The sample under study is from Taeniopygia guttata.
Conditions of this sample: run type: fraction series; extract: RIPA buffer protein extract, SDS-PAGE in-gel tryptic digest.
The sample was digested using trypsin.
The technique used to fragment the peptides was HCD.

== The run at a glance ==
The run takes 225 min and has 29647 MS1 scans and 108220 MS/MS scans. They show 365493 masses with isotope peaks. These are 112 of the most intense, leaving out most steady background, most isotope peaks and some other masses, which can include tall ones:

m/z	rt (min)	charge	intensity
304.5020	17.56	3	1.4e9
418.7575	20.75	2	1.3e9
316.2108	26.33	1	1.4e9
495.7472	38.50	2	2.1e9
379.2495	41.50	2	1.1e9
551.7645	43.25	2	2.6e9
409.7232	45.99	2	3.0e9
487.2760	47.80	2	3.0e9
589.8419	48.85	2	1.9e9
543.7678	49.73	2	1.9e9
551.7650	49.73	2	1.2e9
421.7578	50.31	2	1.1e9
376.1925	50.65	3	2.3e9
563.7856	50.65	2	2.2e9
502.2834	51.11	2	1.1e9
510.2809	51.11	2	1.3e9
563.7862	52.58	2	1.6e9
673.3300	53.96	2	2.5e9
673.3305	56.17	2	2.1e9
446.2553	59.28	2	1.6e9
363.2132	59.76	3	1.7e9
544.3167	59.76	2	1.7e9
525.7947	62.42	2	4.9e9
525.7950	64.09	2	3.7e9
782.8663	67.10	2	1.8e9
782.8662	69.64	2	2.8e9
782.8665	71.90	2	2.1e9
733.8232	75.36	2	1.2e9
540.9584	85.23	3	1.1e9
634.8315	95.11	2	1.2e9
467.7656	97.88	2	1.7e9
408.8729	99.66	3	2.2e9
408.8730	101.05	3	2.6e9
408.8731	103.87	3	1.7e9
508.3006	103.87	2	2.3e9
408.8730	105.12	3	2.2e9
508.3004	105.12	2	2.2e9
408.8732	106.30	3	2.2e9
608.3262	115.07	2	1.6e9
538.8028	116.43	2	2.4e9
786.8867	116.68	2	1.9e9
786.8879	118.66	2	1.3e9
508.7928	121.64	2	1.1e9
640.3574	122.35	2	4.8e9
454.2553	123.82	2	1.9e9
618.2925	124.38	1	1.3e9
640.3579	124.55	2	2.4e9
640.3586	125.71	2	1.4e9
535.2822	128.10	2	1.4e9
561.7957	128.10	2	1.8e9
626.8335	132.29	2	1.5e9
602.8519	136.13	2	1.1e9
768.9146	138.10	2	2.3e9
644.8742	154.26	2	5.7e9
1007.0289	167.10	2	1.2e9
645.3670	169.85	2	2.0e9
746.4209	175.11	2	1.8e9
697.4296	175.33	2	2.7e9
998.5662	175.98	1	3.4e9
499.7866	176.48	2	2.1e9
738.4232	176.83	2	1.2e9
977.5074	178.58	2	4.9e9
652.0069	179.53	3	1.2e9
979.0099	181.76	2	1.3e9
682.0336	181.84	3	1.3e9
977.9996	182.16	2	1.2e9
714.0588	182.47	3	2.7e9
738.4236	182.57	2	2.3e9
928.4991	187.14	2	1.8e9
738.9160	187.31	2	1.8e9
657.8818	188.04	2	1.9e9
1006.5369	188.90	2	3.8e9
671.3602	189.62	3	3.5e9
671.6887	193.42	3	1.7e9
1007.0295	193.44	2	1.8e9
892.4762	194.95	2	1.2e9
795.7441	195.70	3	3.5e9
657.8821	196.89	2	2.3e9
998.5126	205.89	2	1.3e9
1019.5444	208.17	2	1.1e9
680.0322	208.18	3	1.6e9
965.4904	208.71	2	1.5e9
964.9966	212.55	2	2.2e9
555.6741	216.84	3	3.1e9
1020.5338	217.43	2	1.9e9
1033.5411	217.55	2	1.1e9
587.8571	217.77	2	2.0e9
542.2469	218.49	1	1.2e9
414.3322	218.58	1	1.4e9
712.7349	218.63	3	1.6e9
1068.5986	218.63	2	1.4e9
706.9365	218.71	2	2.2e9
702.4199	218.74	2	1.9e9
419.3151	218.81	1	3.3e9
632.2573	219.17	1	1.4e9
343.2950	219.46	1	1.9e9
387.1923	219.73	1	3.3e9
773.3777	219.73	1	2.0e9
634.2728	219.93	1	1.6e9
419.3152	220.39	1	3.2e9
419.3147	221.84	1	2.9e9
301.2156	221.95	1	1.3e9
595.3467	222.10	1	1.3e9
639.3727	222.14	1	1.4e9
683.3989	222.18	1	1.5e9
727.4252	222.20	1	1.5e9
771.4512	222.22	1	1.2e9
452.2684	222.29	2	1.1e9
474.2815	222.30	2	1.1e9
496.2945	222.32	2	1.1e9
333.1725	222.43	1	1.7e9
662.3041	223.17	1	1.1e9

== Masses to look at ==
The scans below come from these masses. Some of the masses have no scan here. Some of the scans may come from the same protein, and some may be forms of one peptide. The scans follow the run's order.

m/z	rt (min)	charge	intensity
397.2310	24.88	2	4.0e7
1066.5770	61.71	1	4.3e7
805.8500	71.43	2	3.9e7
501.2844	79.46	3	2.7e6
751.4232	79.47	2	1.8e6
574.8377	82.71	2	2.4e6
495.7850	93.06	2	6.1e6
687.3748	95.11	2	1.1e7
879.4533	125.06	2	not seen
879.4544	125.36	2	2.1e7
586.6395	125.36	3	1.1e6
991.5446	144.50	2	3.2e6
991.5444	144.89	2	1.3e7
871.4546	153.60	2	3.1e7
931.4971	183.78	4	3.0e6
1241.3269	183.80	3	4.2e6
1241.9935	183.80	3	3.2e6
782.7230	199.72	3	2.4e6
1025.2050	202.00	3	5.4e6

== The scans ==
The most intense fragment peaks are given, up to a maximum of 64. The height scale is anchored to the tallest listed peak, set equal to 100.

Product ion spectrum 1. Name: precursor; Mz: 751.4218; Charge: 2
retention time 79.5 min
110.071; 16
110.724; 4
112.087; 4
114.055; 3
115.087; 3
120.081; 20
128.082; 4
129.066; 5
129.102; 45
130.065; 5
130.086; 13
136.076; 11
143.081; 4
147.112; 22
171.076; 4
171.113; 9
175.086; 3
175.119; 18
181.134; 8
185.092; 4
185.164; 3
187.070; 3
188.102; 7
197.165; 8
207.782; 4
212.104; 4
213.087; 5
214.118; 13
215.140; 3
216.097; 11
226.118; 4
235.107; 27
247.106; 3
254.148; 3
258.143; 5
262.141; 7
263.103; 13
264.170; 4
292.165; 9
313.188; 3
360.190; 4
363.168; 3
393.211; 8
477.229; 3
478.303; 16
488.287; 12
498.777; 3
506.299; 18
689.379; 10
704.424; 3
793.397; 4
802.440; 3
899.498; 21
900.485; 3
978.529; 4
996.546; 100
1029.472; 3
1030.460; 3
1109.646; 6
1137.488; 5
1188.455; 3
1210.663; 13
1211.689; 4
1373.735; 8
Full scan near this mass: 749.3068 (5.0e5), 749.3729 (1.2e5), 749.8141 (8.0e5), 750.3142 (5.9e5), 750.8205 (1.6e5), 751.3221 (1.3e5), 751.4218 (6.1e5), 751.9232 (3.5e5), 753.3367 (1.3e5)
Best candidate: KYTLPPGVEATAVR [near certain, 99%]
Marked peaks: 996.546 y10, 899.498 y9, 506.299 b4, 175.119 y1, 478.303 a4, 1210.663 y12, 488.287 b4-H2O, 136.076 Y immonium, 292.165 b2, 1373.735 y13, 393.211 b3, 1109.646 y11, 978.529 y10-H2O, 112.087 R-NH3 immonium, 264.170 a2, 498.777 y10++, 802.440 y8, 254.148 internal PGV

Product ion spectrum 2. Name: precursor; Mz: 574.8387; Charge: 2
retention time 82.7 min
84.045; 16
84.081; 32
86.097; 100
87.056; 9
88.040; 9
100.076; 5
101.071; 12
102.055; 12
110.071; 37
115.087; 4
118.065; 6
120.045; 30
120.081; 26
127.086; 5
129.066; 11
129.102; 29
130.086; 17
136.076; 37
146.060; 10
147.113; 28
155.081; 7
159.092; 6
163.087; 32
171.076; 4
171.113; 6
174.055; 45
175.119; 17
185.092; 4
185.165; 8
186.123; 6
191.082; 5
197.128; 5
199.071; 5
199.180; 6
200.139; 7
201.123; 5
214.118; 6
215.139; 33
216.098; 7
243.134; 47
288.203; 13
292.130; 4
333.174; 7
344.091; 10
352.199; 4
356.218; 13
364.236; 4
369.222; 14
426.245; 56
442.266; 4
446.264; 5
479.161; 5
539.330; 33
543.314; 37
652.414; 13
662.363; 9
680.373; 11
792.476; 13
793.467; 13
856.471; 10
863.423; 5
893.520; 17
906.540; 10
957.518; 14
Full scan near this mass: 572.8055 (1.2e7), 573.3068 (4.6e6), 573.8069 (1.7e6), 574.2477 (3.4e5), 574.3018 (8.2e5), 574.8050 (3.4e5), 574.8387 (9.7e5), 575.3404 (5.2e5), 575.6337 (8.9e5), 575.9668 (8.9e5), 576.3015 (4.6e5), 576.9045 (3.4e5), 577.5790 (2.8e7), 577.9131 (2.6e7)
Best candidate: LELLHPLGEK [near certain, 99%]
Marked peaks: 86.097 L/I immonium, 243.134 b2, 110.071 H immonium, 543.314 y5, 215.139 a2, 84.081 K-NH3 immonium, 129.102 y1-H2O, 147.113 y1, 130.086 y1-NH3, 84.045 E-H2O immonium, 356.218 b3, 102.055 E immonium, 680.373 y6, 906.540 y8, 662.363 y6-H2O, 333.174 y3, 446.264 y4, 364.236 internal LLH

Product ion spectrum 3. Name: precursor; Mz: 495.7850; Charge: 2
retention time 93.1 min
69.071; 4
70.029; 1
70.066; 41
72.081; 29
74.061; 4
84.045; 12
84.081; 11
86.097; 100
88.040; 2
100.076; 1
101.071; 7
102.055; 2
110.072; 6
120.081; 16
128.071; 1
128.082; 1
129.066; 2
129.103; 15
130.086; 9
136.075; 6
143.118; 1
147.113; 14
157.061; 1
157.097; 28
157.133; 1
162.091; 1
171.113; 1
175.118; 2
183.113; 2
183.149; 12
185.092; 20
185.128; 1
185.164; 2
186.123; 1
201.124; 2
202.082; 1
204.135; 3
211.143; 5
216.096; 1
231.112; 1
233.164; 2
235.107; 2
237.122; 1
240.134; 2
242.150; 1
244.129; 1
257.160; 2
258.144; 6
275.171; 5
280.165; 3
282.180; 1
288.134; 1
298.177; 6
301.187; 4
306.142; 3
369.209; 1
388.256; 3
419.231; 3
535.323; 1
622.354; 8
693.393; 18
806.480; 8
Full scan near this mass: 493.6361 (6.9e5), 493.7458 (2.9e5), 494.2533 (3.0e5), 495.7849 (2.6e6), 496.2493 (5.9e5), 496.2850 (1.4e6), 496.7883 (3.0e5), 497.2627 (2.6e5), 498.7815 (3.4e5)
Best candidate: SPIASFLQK [near certain, 99%]
Marked peaks: 86.097 L/I immonium, 70.066 P immonium, 157.097 a2, 185.092 b2, 693.393 y6, 120.081 F immonium, 129.103 y1-H2O, 147.113 y1, 84.045 Q-NH3 immonium, 183.149 internal PI-CO, 84.081 K-NH3 immonium, 130.086 y1-NH3, 622.354 y5, 806.480 y7, 101.071 Q immonium, 258.144 y2-NH3, 298.177 b3, 275.171 y2, 211.143 internal PI, 388.256 y3, 306.142 internal ASF, 419.231 internal IASF, 280.165 b3-H2O, 235.107 internal SF, 257.160 y2-H2O, 288.134 internal ASF-H2O, 157.133 internal IA-CO, 242.150 internal LQ, 369.209 b4, 185.128 internal IA, 535.323 y4, 282.180 internal PIA

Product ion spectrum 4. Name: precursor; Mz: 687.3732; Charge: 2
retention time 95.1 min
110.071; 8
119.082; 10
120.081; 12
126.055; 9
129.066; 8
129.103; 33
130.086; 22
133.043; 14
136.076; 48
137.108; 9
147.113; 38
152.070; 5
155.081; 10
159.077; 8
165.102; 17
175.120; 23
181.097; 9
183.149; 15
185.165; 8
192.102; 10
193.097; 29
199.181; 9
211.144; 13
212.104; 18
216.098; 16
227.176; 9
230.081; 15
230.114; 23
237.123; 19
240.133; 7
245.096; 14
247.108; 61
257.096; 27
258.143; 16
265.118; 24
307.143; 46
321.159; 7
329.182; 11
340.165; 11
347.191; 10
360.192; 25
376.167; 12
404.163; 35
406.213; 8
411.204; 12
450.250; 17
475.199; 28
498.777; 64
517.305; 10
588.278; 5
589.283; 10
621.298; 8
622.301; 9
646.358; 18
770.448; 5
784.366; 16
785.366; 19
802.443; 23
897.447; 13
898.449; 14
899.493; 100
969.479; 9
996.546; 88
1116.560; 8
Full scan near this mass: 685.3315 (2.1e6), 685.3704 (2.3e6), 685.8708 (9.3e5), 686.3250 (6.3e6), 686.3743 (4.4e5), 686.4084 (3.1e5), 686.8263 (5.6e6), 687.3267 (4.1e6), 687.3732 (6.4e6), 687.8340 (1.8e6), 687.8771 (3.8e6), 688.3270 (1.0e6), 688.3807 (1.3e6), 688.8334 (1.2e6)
Compared with scan 1, this peptide measures about 128.10 Da lighter. The peaks in common include that scan's y1, y8, y9, y10 and y10++. Shifted by that mass: scan 1's b3 to 265.118 (b2 here).
Best candidate: YTLPPGVEATAVR [near certain, 99%]
Marked peaks: 899.493 y9, 996.546 y10, 498.777 y10++, 247.108 b2-H2O, 136.076 Y immonium, 360.192 b3-H2O, 265.118 b2, 802.443 y8, 175.120 y1, 237.123 a2, 646.358 y6, 450.250 y9++, 183.149 internal LP-CO, 211.144 internal LP, 517.305 y5, 155.081 internal PG

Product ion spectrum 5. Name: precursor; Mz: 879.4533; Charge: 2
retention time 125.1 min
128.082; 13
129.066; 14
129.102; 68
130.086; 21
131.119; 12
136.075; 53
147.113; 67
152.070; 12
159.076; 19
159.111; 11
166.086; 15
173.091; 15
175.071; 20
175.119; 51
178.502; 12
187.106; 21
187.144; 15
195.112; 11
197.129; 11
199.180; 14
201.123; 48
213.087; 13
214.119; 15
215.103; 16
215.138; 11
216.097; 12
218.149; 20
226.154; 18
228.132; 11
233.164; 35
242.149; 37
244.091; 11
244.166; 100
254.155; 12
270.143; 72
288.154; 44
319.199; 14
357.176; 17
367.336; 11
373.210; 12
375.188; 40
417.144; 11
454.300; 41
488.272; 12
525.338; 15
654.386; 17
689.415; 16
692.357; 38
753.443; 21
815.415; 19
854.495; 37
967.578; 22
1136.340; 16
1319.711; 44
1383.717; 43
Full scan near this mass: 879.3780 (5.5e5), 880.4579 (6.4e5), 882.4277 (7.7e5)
Best candidate: SSLSPDGM(ox)LTVEAPLPK [very likely, 95%]
Marked peaks: 244.166 y2, 270.143 b3-H2O, 129.102 y1-H2O, 147.113 y1, 201.123 internal SL, 1319.711 y13-CH4SO, 288.154 b3, 1383.717 y13, 454.300 y4, 375.188 b4, 692.357 y13++, 854.495 y8, 967.578 y9, 130.086 y1-NH3, 753.443 y7, 175.071 b2, 226.154 y2-H2O, 654.386 y6, 357.176 b4-H2O, 525.338 y5, 187.144 internal LT-CO, 213.087 internal PD, 197.129 internal LT-H2O, 215.138 internal LT, 417.144 internal PDGM(ox)

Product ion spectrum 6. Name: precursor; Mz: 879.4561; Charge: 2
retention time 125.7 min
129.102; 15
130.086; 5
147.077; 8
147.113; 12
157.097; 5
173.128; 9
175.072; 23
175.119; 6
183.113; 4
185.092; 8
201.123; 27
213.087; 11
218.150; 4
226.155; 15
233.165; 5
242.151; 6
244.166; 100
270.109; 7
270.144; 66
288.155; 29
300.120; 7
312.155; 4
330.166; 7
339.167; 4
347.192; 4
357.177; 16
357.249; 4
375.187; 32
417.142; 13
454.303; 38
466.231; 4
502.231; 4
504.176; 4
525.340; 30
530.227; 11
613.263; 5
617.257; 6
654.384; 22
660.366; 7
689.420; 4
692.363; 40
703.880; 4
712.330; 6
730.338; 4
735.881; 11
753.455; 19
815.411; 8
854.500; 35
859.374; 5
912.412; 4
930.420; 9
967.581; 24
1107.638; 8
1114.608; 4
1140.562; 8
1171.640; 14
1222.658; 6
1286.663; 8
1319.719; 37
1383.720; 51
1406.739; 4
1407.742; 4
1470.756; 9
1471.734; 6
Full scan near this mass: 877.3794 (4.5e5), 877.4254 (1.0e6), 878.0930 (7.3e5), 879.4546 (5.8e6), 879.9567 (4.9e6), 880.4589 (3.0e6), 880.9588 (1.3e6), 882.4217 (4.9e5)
The same precursor as scan 5. The peaks in common include that scan's y4, y5, y6, y7, y8, y9, y13 and y13++.
Best candidate: SSLSPDGM(ox)LTVEAPLPK [near certain, 99%]
Marked peaks: 244.166 y2, 270.144 b3-H2O, 1383.720 y13, 692.363 y13++, 454.303 y4, 1319.719 y13-CH4SO, 854.500 y8, 375.187 b4, 525.340 y5, 288.155 b3, 201.123 internal SL, 967.581 y9, 175.072 b2, 654.384 y6, 753.455 y7, 357.177 b4-H2O, 226.155 y2-H2O, 129.102 y1-H2O, 1171.640 y11, 417.142 internal PDGM(ox), 147.113 y1, 530.227 internal PDGM(ox)L, 735.881 y14++, 213.087 internal PD, 1470.756 y14, 173.128 internal SL-CO, 185.092 internal SP, 1107.638 y11-CH4SO, 147.077 a2, 1286.663 y12, 330.166 internal TVE, 660.366 y13-CH4SO++, 300.120 internal SPD, 270.109 internal PDG, 130.086 y1-NH3, 157.097 internal SP-CO, 347.192 a4, 357.249 y3, 1114.608 y10, 312.155 internal TVE-H2O, 183.113 internal SL-H2O, 703.880 y14-CH4SO++

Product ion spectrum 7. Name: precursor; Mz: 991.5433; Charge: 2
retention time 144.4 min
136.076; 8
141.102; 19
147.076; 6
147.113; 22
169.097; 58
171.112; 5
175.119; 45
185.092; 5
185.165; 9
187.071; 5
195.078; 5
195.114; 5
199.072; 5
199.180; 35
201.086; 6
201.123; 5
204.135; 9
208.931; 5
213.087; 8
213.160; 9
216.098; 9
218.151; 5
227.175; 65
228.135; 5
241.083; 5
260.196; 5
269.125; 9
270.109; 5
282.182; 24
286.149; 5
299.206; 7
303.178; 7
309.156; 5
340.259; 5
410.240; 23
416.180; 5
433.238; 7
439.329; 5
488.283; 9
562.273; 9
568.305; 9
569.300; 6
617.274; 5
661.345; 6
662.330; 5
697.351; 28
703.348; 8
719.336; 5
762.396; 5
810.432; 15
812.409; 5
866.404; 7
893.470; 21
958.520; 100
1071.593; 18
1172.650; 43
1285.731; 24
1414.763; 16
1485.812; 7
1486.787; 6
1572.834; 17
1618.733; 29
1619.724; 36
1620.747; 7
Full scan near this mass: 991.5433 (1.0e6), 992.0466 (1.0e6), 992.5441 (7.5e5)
Best candidate: PAIQSAEITIPVTVESQAK [near certain, 99%]
Marked peaks: 958.520 y9, 169.097 b2, 1172.650 y11, 697.351 b7, 1285.731 y12, 282.182 b3, 410.240 b4, 147.113 y1, 893.470 b9-H2O, 141.102 a2, 1071.593 y10, 1572.834 y15, 1414.763 y13, 810.432 b8, 216.098 internal QS, 562.273 y5, 568.305 b6, 433.238 y4, 1485.812 y14, 201.086 internal AE, 661.345 y6, 201.123 y2-NH3, 762.396 y7, 218.151 y2

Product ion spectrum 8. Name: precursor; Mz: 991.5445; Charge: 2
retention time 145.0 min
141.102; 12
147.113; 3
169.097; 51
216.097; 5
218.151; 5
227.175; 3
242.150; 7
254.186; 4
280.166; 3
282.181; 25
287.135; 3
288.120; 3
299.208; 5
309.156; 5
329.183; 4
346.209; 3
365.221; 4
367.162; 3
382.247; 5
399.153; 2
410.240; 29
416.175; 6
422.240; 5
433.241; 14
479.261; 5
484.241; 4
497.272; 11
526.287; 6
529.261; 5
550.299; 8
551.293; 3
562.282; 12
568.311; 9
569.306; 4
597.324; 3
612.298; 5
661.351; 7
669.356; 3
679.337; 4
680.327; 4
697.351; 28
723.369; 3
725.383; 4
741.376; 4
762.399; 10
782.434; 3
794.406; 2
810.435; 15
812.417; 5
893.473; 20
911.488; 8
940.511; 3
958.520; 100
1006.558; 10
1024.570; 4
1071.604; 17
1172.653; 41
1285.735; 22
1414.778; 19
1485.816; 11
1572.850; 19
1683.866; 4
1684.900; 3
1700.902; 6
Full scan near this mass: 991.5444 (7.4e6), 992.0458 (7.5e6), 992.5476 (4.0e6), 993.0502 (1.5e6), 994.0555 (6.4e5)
The same precursor as scan 7. Shared peaks include scan 7's y7, y9, y10, y11, y12, y13, y14 and y15.
Best candidate: PAIQSAEITIPVTVESQAK [near certain, 99%]
Marked peaks: 958.520 y9, 169.097 b2, 1172.653 y11, 410.240 b4, 697.351 b7, 282.181 b3, 1285.735 y12, 893.473 b9-H2O, 1572.850 y15, 1414.778 y13, 1071.604 y10, 810.435 b8, 433.241 y4, 141.102 a2, 562.282 y5, 497.272 b5, 1485.816 y14, 762.399 y7, 1006.558 b10-H2O, 568.311 b6, 911.488 b9, 550.299 b6-H2O, 661.351 y6, 242.150 internal IQ, 416.175 internal QSAE, 526.287 internal PVTVE, 1700.902 y16, 216.097 internal QS, 382.247 a4, 479.261 b5-H2O, 218.151 y2, 329.183 y3-NH3, 254.186 a3, 680.327 b7-NH3, 1024.570 b10, 1683.866 y16-NH3, 679.337 b7-H2O, 346.209 y3, 669.356 a7, 940.511 y9-H2O, 287.135 internal QSA, 288.120 internal SAE, 147.113 y1

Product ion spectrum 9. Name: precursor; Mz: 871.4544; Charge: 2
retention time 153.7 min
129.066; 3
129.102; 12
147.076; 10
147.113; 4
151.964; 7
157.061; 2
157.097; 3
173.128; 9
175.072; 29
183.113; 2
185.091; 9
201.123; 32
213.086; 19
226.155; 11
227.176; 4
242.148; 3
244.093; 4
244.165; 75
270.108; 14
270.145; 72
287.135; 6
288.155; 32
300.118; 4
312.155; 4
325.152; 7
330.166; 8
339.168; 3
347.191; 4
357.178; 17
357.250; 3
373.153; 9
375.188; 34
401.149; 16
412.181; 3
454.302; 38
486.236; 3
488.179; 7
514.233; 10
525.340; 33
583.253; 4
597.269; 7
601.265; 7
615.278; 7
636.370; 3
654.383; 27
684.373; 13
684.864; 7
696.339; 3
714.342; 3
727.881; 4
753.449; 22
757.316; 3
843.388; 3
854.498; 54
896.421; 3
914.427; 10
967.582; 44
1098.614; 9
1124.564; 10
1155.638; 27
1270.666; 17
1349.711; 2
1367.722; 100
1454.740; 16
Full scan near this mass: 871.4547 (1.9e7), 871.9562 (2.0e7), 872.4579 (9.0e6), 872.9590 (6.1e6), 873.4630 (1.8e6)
Against scan 5, this peptide measures about 16.00 Da lighter. The peaks in common include scan 5's y1, y2, y4, y5, y6, y7, y8 and y9. Moved by the same mass: that scan's y13 to 1367.722.
Best candidate: SSLSPDGMLTVEAPLPK [near certain, 99%]
Marked peaks: 1367.722 y13, 244.165 y2, 270.145 b3-H2O, 854.498 y8, 967.582 y9, 454.302 y4, 375.188 b4, 525.340 y5, 288.155 b3, 201.123 internal SL, 175.072 b2, 1155.638 y11, 654.383 y6, 753.449 y7, 213.086 internal PD, 357.178 b4-H2O, 1270.666 y12, 401.149 internal PDGM, 270.108 internal PDG, 129.102 y1-H2O, 226.155 y2-H2O, 514.233 internal PDGML, 147.076 a2, 173.128 internal SL-CO, 185.091 internal SP, 1098.614 y10, 330.166 internal TVE, 615.278 internal PDGMLT, 300.118 internal SPD, 727.881 y14++, 347.191 a4, 147.113 y1, 312.155 internal TVE-H2O, 357.250 y3, 157.097 internal SP-CO, 636.370 y6-H2O, 757.316 b8-H2O, 183.113 internal SL-H2O, 1349.711 y13-H2O, 157.061 b2-H2O

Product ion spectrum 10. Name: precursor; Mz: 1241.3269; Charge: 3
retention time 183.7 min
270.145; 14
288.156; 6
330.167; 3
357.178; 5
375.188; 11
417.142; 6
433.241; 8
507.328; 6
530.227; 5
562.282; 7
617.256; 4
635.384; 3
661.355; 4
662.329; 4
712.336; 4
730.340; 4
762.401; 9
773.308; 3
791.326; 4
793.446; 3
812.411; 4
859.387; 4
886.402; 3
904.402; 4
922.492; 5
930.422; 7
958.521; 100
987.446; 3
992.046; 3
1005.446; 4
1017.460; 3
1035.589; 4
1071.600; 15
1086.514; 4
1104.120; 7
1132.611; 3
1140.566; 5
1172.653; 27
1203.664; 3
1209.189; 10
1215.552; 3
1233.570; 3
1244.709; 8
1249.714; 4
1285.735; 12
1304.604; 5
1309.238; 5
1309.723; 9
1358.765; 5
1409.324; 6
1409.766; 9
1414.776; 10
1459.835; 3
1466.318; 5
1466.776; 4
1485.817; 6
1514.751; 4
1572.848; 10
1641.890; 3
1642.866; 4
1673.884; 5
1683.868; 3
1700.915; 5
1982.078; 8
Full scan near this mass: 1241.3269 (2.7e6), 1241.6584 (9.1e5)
Best candidate: SSLSPDGM(ox)LTVEAPLPKPAIQSAEITIPVTVESQAK selected as M+1 [very likely, 90%]; or SSLSP(ox)DGMLTVEAPLPKPAIQSAEITIPVTVESQAK selected as M+1 [long shot, 5%]
Marked peaks under the best match: 958.521 y9, 1172.653 y11, 1071.600 y10, 270.145 b3-H2O, 1285.735 y12, 375.188 b4, 1209.189 y23++, 1414.776 y13, 1572.848 y15, 762.401 y7, 433.241 y4, 1244.709 y24++, 1982.078 y19, 1104.120 y21++, 562.282 y5, 288.156 b3, 1485.817 y14, 507.328 internal PKPAI, 417.142 internal PDGM(ox), 530.227 internal PDGM(ox)L, 1673.884 y32++, 1309.238 y25++, 1358.765 y26++, 1304.604 b13, 357.178 b4-H2O, 1700.915 y16, 1086.514 b11-H2O, 661.355 y6, 791.326 b8, 904.402 b9, 1514.751 b15, 1005.446 b10, 1233.570 b12, 330.167 internal TVE, 886.402 b9-H2O, 635.384 internal PKPAIQ, 1215.552 b12-H2O, 1641.890 y32-CH4SO++, 987.446 b10-H2O, 773.308 b8-H2O, 1683.868 y16-NH3

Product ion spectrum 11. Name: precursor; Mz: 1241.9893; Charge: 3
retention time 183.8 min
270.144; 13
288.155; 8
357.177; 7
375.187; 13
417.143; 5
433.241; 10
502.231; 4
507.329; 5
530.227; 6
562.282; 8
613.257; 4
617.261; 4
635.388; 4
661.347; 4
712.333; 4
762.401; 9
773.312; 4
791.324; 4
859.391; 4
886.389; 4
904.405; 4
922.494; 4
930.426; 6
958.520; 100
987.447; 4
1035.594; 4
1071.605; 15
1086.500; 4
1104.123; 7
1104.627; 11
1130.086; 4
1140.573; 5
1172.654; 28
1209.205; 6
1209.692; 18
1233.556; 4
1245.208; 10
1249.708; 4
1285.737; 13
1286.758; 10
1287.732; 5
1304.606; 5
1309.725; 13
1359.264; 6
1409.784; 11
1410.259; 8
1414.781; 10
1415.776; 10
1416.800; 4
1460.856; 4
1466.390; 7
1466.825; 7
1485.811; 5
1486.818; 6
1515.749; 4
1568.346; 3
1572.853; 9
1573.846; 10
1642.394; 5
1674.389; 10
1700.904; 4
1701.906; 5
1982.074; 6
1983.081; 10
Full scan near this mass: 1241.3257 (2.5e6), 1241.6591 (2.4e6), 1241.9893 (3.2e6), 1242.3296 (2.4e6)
Best candidate: SSLSPDGM(ox)LTVEAPLPKPAIQ(deam)SAEITIPVTVESQAK selected as M+2 [very likely, 90%]
Marked peaks: 958.520 y9, 1172.654 y11, 1209.692 y23++, 1071.605 y10, 375.187 b4, 1285.737 y12, 270.144 b3-H2O, 1309.725 y25++, 1409.784 y27++, 1245.208 y24++, 1415.776 y13 M+1, 1983.081 y19, 433.241 y4, 1414.781 y13, 1674.389 y32++, 1573.846 y15 M+1, 762.401 y7, 1572.853 y15, 562.282 y5, 288.155 b3, 357.177 b4-H2O, 1486.818 y14 M+1, 1359.264 y26++, 530.227 internal PDGM(ox)L, 417.143 internal PDGM(ox), 507.329 internal PKPAI, 1485.811 y14, 1701.906 y16, 1304.606 b13, 1642.394 y32-CH4SO++, 661.347 y6, 773.312 b8-H2O, 1233.556 b12, 904.405 b9, 791.324 b8, 886.389 b9-H2O, 987.447 b10-H2O, 1568.346 y30++

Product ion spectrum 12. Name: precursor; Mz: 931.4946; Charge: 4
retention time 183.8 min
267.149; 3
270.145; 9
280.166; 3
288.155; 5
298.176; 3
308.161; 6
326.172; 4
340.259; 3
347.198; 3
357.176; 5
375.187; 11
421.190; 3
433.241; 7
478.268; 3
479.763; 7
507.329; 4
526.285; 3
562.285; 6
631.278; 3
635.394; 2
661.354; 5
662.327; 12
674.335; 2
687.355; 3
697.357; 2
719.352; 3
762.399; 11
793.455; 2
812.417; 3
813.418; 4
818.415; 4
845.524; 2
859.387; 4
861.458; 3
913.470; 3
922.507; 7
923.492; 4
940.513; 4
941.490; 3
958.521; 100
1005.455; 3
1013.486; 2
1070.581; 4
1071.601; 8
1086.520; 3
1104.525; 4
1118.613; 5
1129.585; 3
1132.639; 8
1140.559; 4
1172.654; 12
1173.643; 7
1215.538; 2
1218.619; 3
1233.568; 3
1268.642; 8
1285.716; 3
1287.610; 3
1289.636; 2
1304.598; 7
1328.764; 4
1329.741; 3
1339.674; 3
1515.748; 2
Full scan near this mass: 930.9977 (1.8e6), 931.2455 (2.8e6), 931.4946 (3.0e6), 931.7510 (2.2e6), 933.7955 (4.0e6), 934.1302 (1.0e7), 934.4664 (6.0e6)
Best candidate: SSLSPDGM(ox)LTVEAPLPKPAIQSAEITIPVTVESQAK selected as M+2 [likely, 80%]; or another sequence or form [long shot, 20%]
Marked peaks: 958.521 y9, 1172.654 y11, 375.187 b4, 762.399 y7, 270.145 b3-H2O, 1071.601 y10, 433.241 y4, 1304.598 b13, 479.763 y9++, 562.285 y5, 357.176 b4-H2O, 288.155 b3, 661.354 y6, 1104.525 b11, 507.329 internal PKPAI, 940.513 y9-H2O, 1233.568 b12, 1005.455 b10, 941.490 y9-NH3, 280.166 internal LSP-H2O, 526.285 internal PVTVE, 1086.520 b11-H2O, 1218.619 b24++, 631.278 internal PDGM(ox)LT, 298.176 internal LSP

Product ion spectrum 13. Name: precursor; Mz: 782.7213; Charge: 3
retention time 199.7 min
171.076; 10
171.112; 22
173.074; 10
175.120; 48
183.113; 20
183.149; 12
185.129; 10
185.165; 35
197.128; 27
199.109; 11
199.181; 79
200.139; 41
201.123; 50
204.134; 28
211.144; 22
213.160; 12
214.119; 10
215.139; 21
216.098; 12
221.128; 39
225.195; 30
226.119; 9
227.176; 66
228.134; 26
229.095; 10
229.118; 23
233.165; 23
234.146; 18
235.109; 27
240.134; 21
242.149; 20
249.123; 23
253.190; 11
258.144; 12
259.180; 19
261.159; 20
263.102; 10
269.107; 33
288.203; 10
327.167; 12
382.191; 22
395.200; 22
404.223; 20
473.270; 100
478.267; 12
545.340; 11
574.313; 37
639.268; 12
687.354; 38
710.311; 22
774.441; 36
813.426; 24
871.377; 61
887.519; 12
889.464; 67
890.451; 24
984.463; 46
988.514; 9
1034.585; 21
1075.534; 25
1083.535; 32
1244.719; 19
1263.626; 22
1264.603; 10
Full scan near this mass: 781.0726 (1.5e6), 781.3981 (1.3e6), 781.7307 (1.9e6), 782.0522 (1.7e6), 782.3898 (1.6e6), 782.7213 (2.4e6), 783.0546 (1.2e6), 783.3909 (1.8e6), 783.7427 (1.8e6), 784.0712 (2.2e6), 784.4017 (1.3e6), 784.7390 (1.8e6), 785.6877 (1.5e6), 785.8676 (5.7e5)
Best candidate: MHITLC(cam)DLVSTWDSLTPTQK [near certain, 99%]
Marked peaks: 473.270 y4, 889.464 y8, 871.377 b7, 984.463 b8, 574.313 y5, 774.441 y7, 269.107 b2, 1083.535 b9, 228.134 y4-H2O++, 1075.534 y9, 1263.626 y11, 382.191 b3, 258.144 y2-NH3, 327.167 internal PTQ

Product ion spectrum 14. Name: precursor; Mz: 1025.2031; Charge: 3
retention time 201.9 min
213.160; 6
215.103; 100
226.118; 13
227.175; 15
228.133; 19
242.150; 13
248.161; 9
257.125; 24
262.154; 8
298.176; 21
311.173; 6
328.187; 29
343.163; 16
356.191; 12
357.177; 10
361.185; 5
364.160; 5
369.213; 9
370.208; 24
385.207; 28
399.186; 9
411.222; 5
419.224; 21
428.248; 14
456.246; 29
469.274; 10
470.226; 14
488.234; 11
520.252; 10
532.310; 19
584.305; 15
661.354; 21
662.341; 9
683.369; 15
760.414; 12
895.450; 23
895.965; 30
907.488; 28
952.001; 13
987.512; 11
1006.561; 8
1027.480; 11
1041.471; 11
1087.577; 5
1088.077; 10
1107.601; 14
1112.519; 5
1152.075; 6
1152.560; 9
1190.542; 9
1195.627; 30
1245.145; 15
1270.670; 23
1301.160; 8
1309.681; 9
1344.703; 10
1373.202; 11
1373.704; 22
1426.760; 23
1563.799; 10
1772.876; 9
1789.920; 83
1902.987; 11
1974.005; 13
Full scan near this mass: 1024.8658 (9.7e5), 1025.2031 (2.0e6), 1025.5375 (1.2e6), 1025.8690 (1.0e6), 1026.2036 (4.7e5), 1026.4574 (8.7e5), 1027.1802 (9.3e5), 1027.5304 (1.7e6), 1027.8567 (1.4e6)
Best candidate: DVLGAQVSETVALPEHGVYTVFVELGNTK selected as M+1 [near certain, 99%]
Marked peaks: 215.103 b2, 1789.920 y16, 1195.627 y22++, 456.246 b5, 328.187 b3, 907.488 y8, 385.207 b4, 257.125 internal GAQ, 370.208 internal LGAQ, 895.450 y16++, 1426.760 y13, 1270.670 y11, 1373.704 y26++ M+1, 419.224 y4, 661.354 y6, 532.310 y5, 228.133 internal QV, 584.305 b6, 683.369 b7, 1245.145 y23++, 1107.601 y10, 428.248 a5, 952.001 y17++, 1974.005 y18, 242.150 internal LGA, 356.191 internal GAQV, 760.414 y7, 987.512 y18++, 1902.987 y17, 1373.202 y26++, 520.252 internal PEHGV, 1088.077 y20++ M+1, 1563.799 y14, 1344.703 y25++, 248.161 y2, 1772.876 y16-NH3, 1006.561 y9, 213.160 internal VL, 364.160 internal PEH, 411.222 internal ALPE, 1087.577 y20++

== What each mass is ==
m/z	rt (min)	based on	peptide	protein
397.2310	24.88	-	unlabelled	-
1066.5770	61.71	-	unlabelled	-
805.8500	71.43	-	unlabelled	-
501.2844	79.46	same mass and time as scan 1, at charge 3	KYTLPPGVEATAVR	HSPB1
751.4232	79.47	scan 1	KYTLPPGVEATAVR	HSPB1
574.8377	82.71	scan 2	LELLHPLGEK	MCEE
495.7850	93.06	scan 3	SPIASFLQK	MCEE
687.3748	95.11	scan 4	YTLPPGVEATAVR	HSPB1
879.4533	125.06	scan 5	SSLSPDGM(ox)LTVEAPLPK	HSPB1
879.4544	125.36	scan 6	SSLSPDGM(ox)LTVEAPLPK	HSPB1
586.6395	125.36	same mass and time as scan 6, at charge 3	SSLSPDGM(ox)LTVEAPLPK	HSPB1
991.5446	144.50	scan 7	PAIQSAEITIPVTVESQAK	HSPB1
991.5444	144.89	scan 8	PAIQSAEITIPVTVESQAK	HSPB1
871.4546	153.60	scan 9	SSLSPDGMLTVEAPLPK	HSPB1
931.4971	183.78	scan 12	SSLSPDGM(ox)LTVEAPLPKPAIQSAEITIPVTVESQAK selected as M+2 (uncertain)	HSPB1, if the peptide is right
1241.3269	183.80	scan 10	SSLSPDGM(ox)LTVEAPLPKPAIQSAEITIPVTVESQAK selected as M+1 (site uncertain)	HSPB1
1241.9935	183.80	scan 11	SSLSPDGM(ox)LTVEAPLPKPAIQ(deam)SAEITIPVTVESQAK selected as M+2	HSPB1
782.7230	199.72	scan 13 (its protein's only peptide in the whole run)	MHITLC(cam)DLVSTWDSLTPTQK	CANT1 (rests on one peptide)
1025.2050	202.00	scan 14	DVLGAQVSETVALPEHGVYTVFVELGNTK selected as M+1	MCEE

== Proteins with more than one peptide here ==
- Scans 1, 4, 5, 6, 7, 8, 9, 10 and 11: 5 peptides of Heat shock protein beta-1 (HSPB1, H0Z2A1). These scans cover residues 137-186 of its 191 residues. Scan 12 may belong here too.
- Scans 2, 3 and 14: 3 peptides of Methylmalonyl-CoA epimerase, mitochondrial (MCEE, A0A674GKR8). These scans cover residues 91-138 of its 200 residues.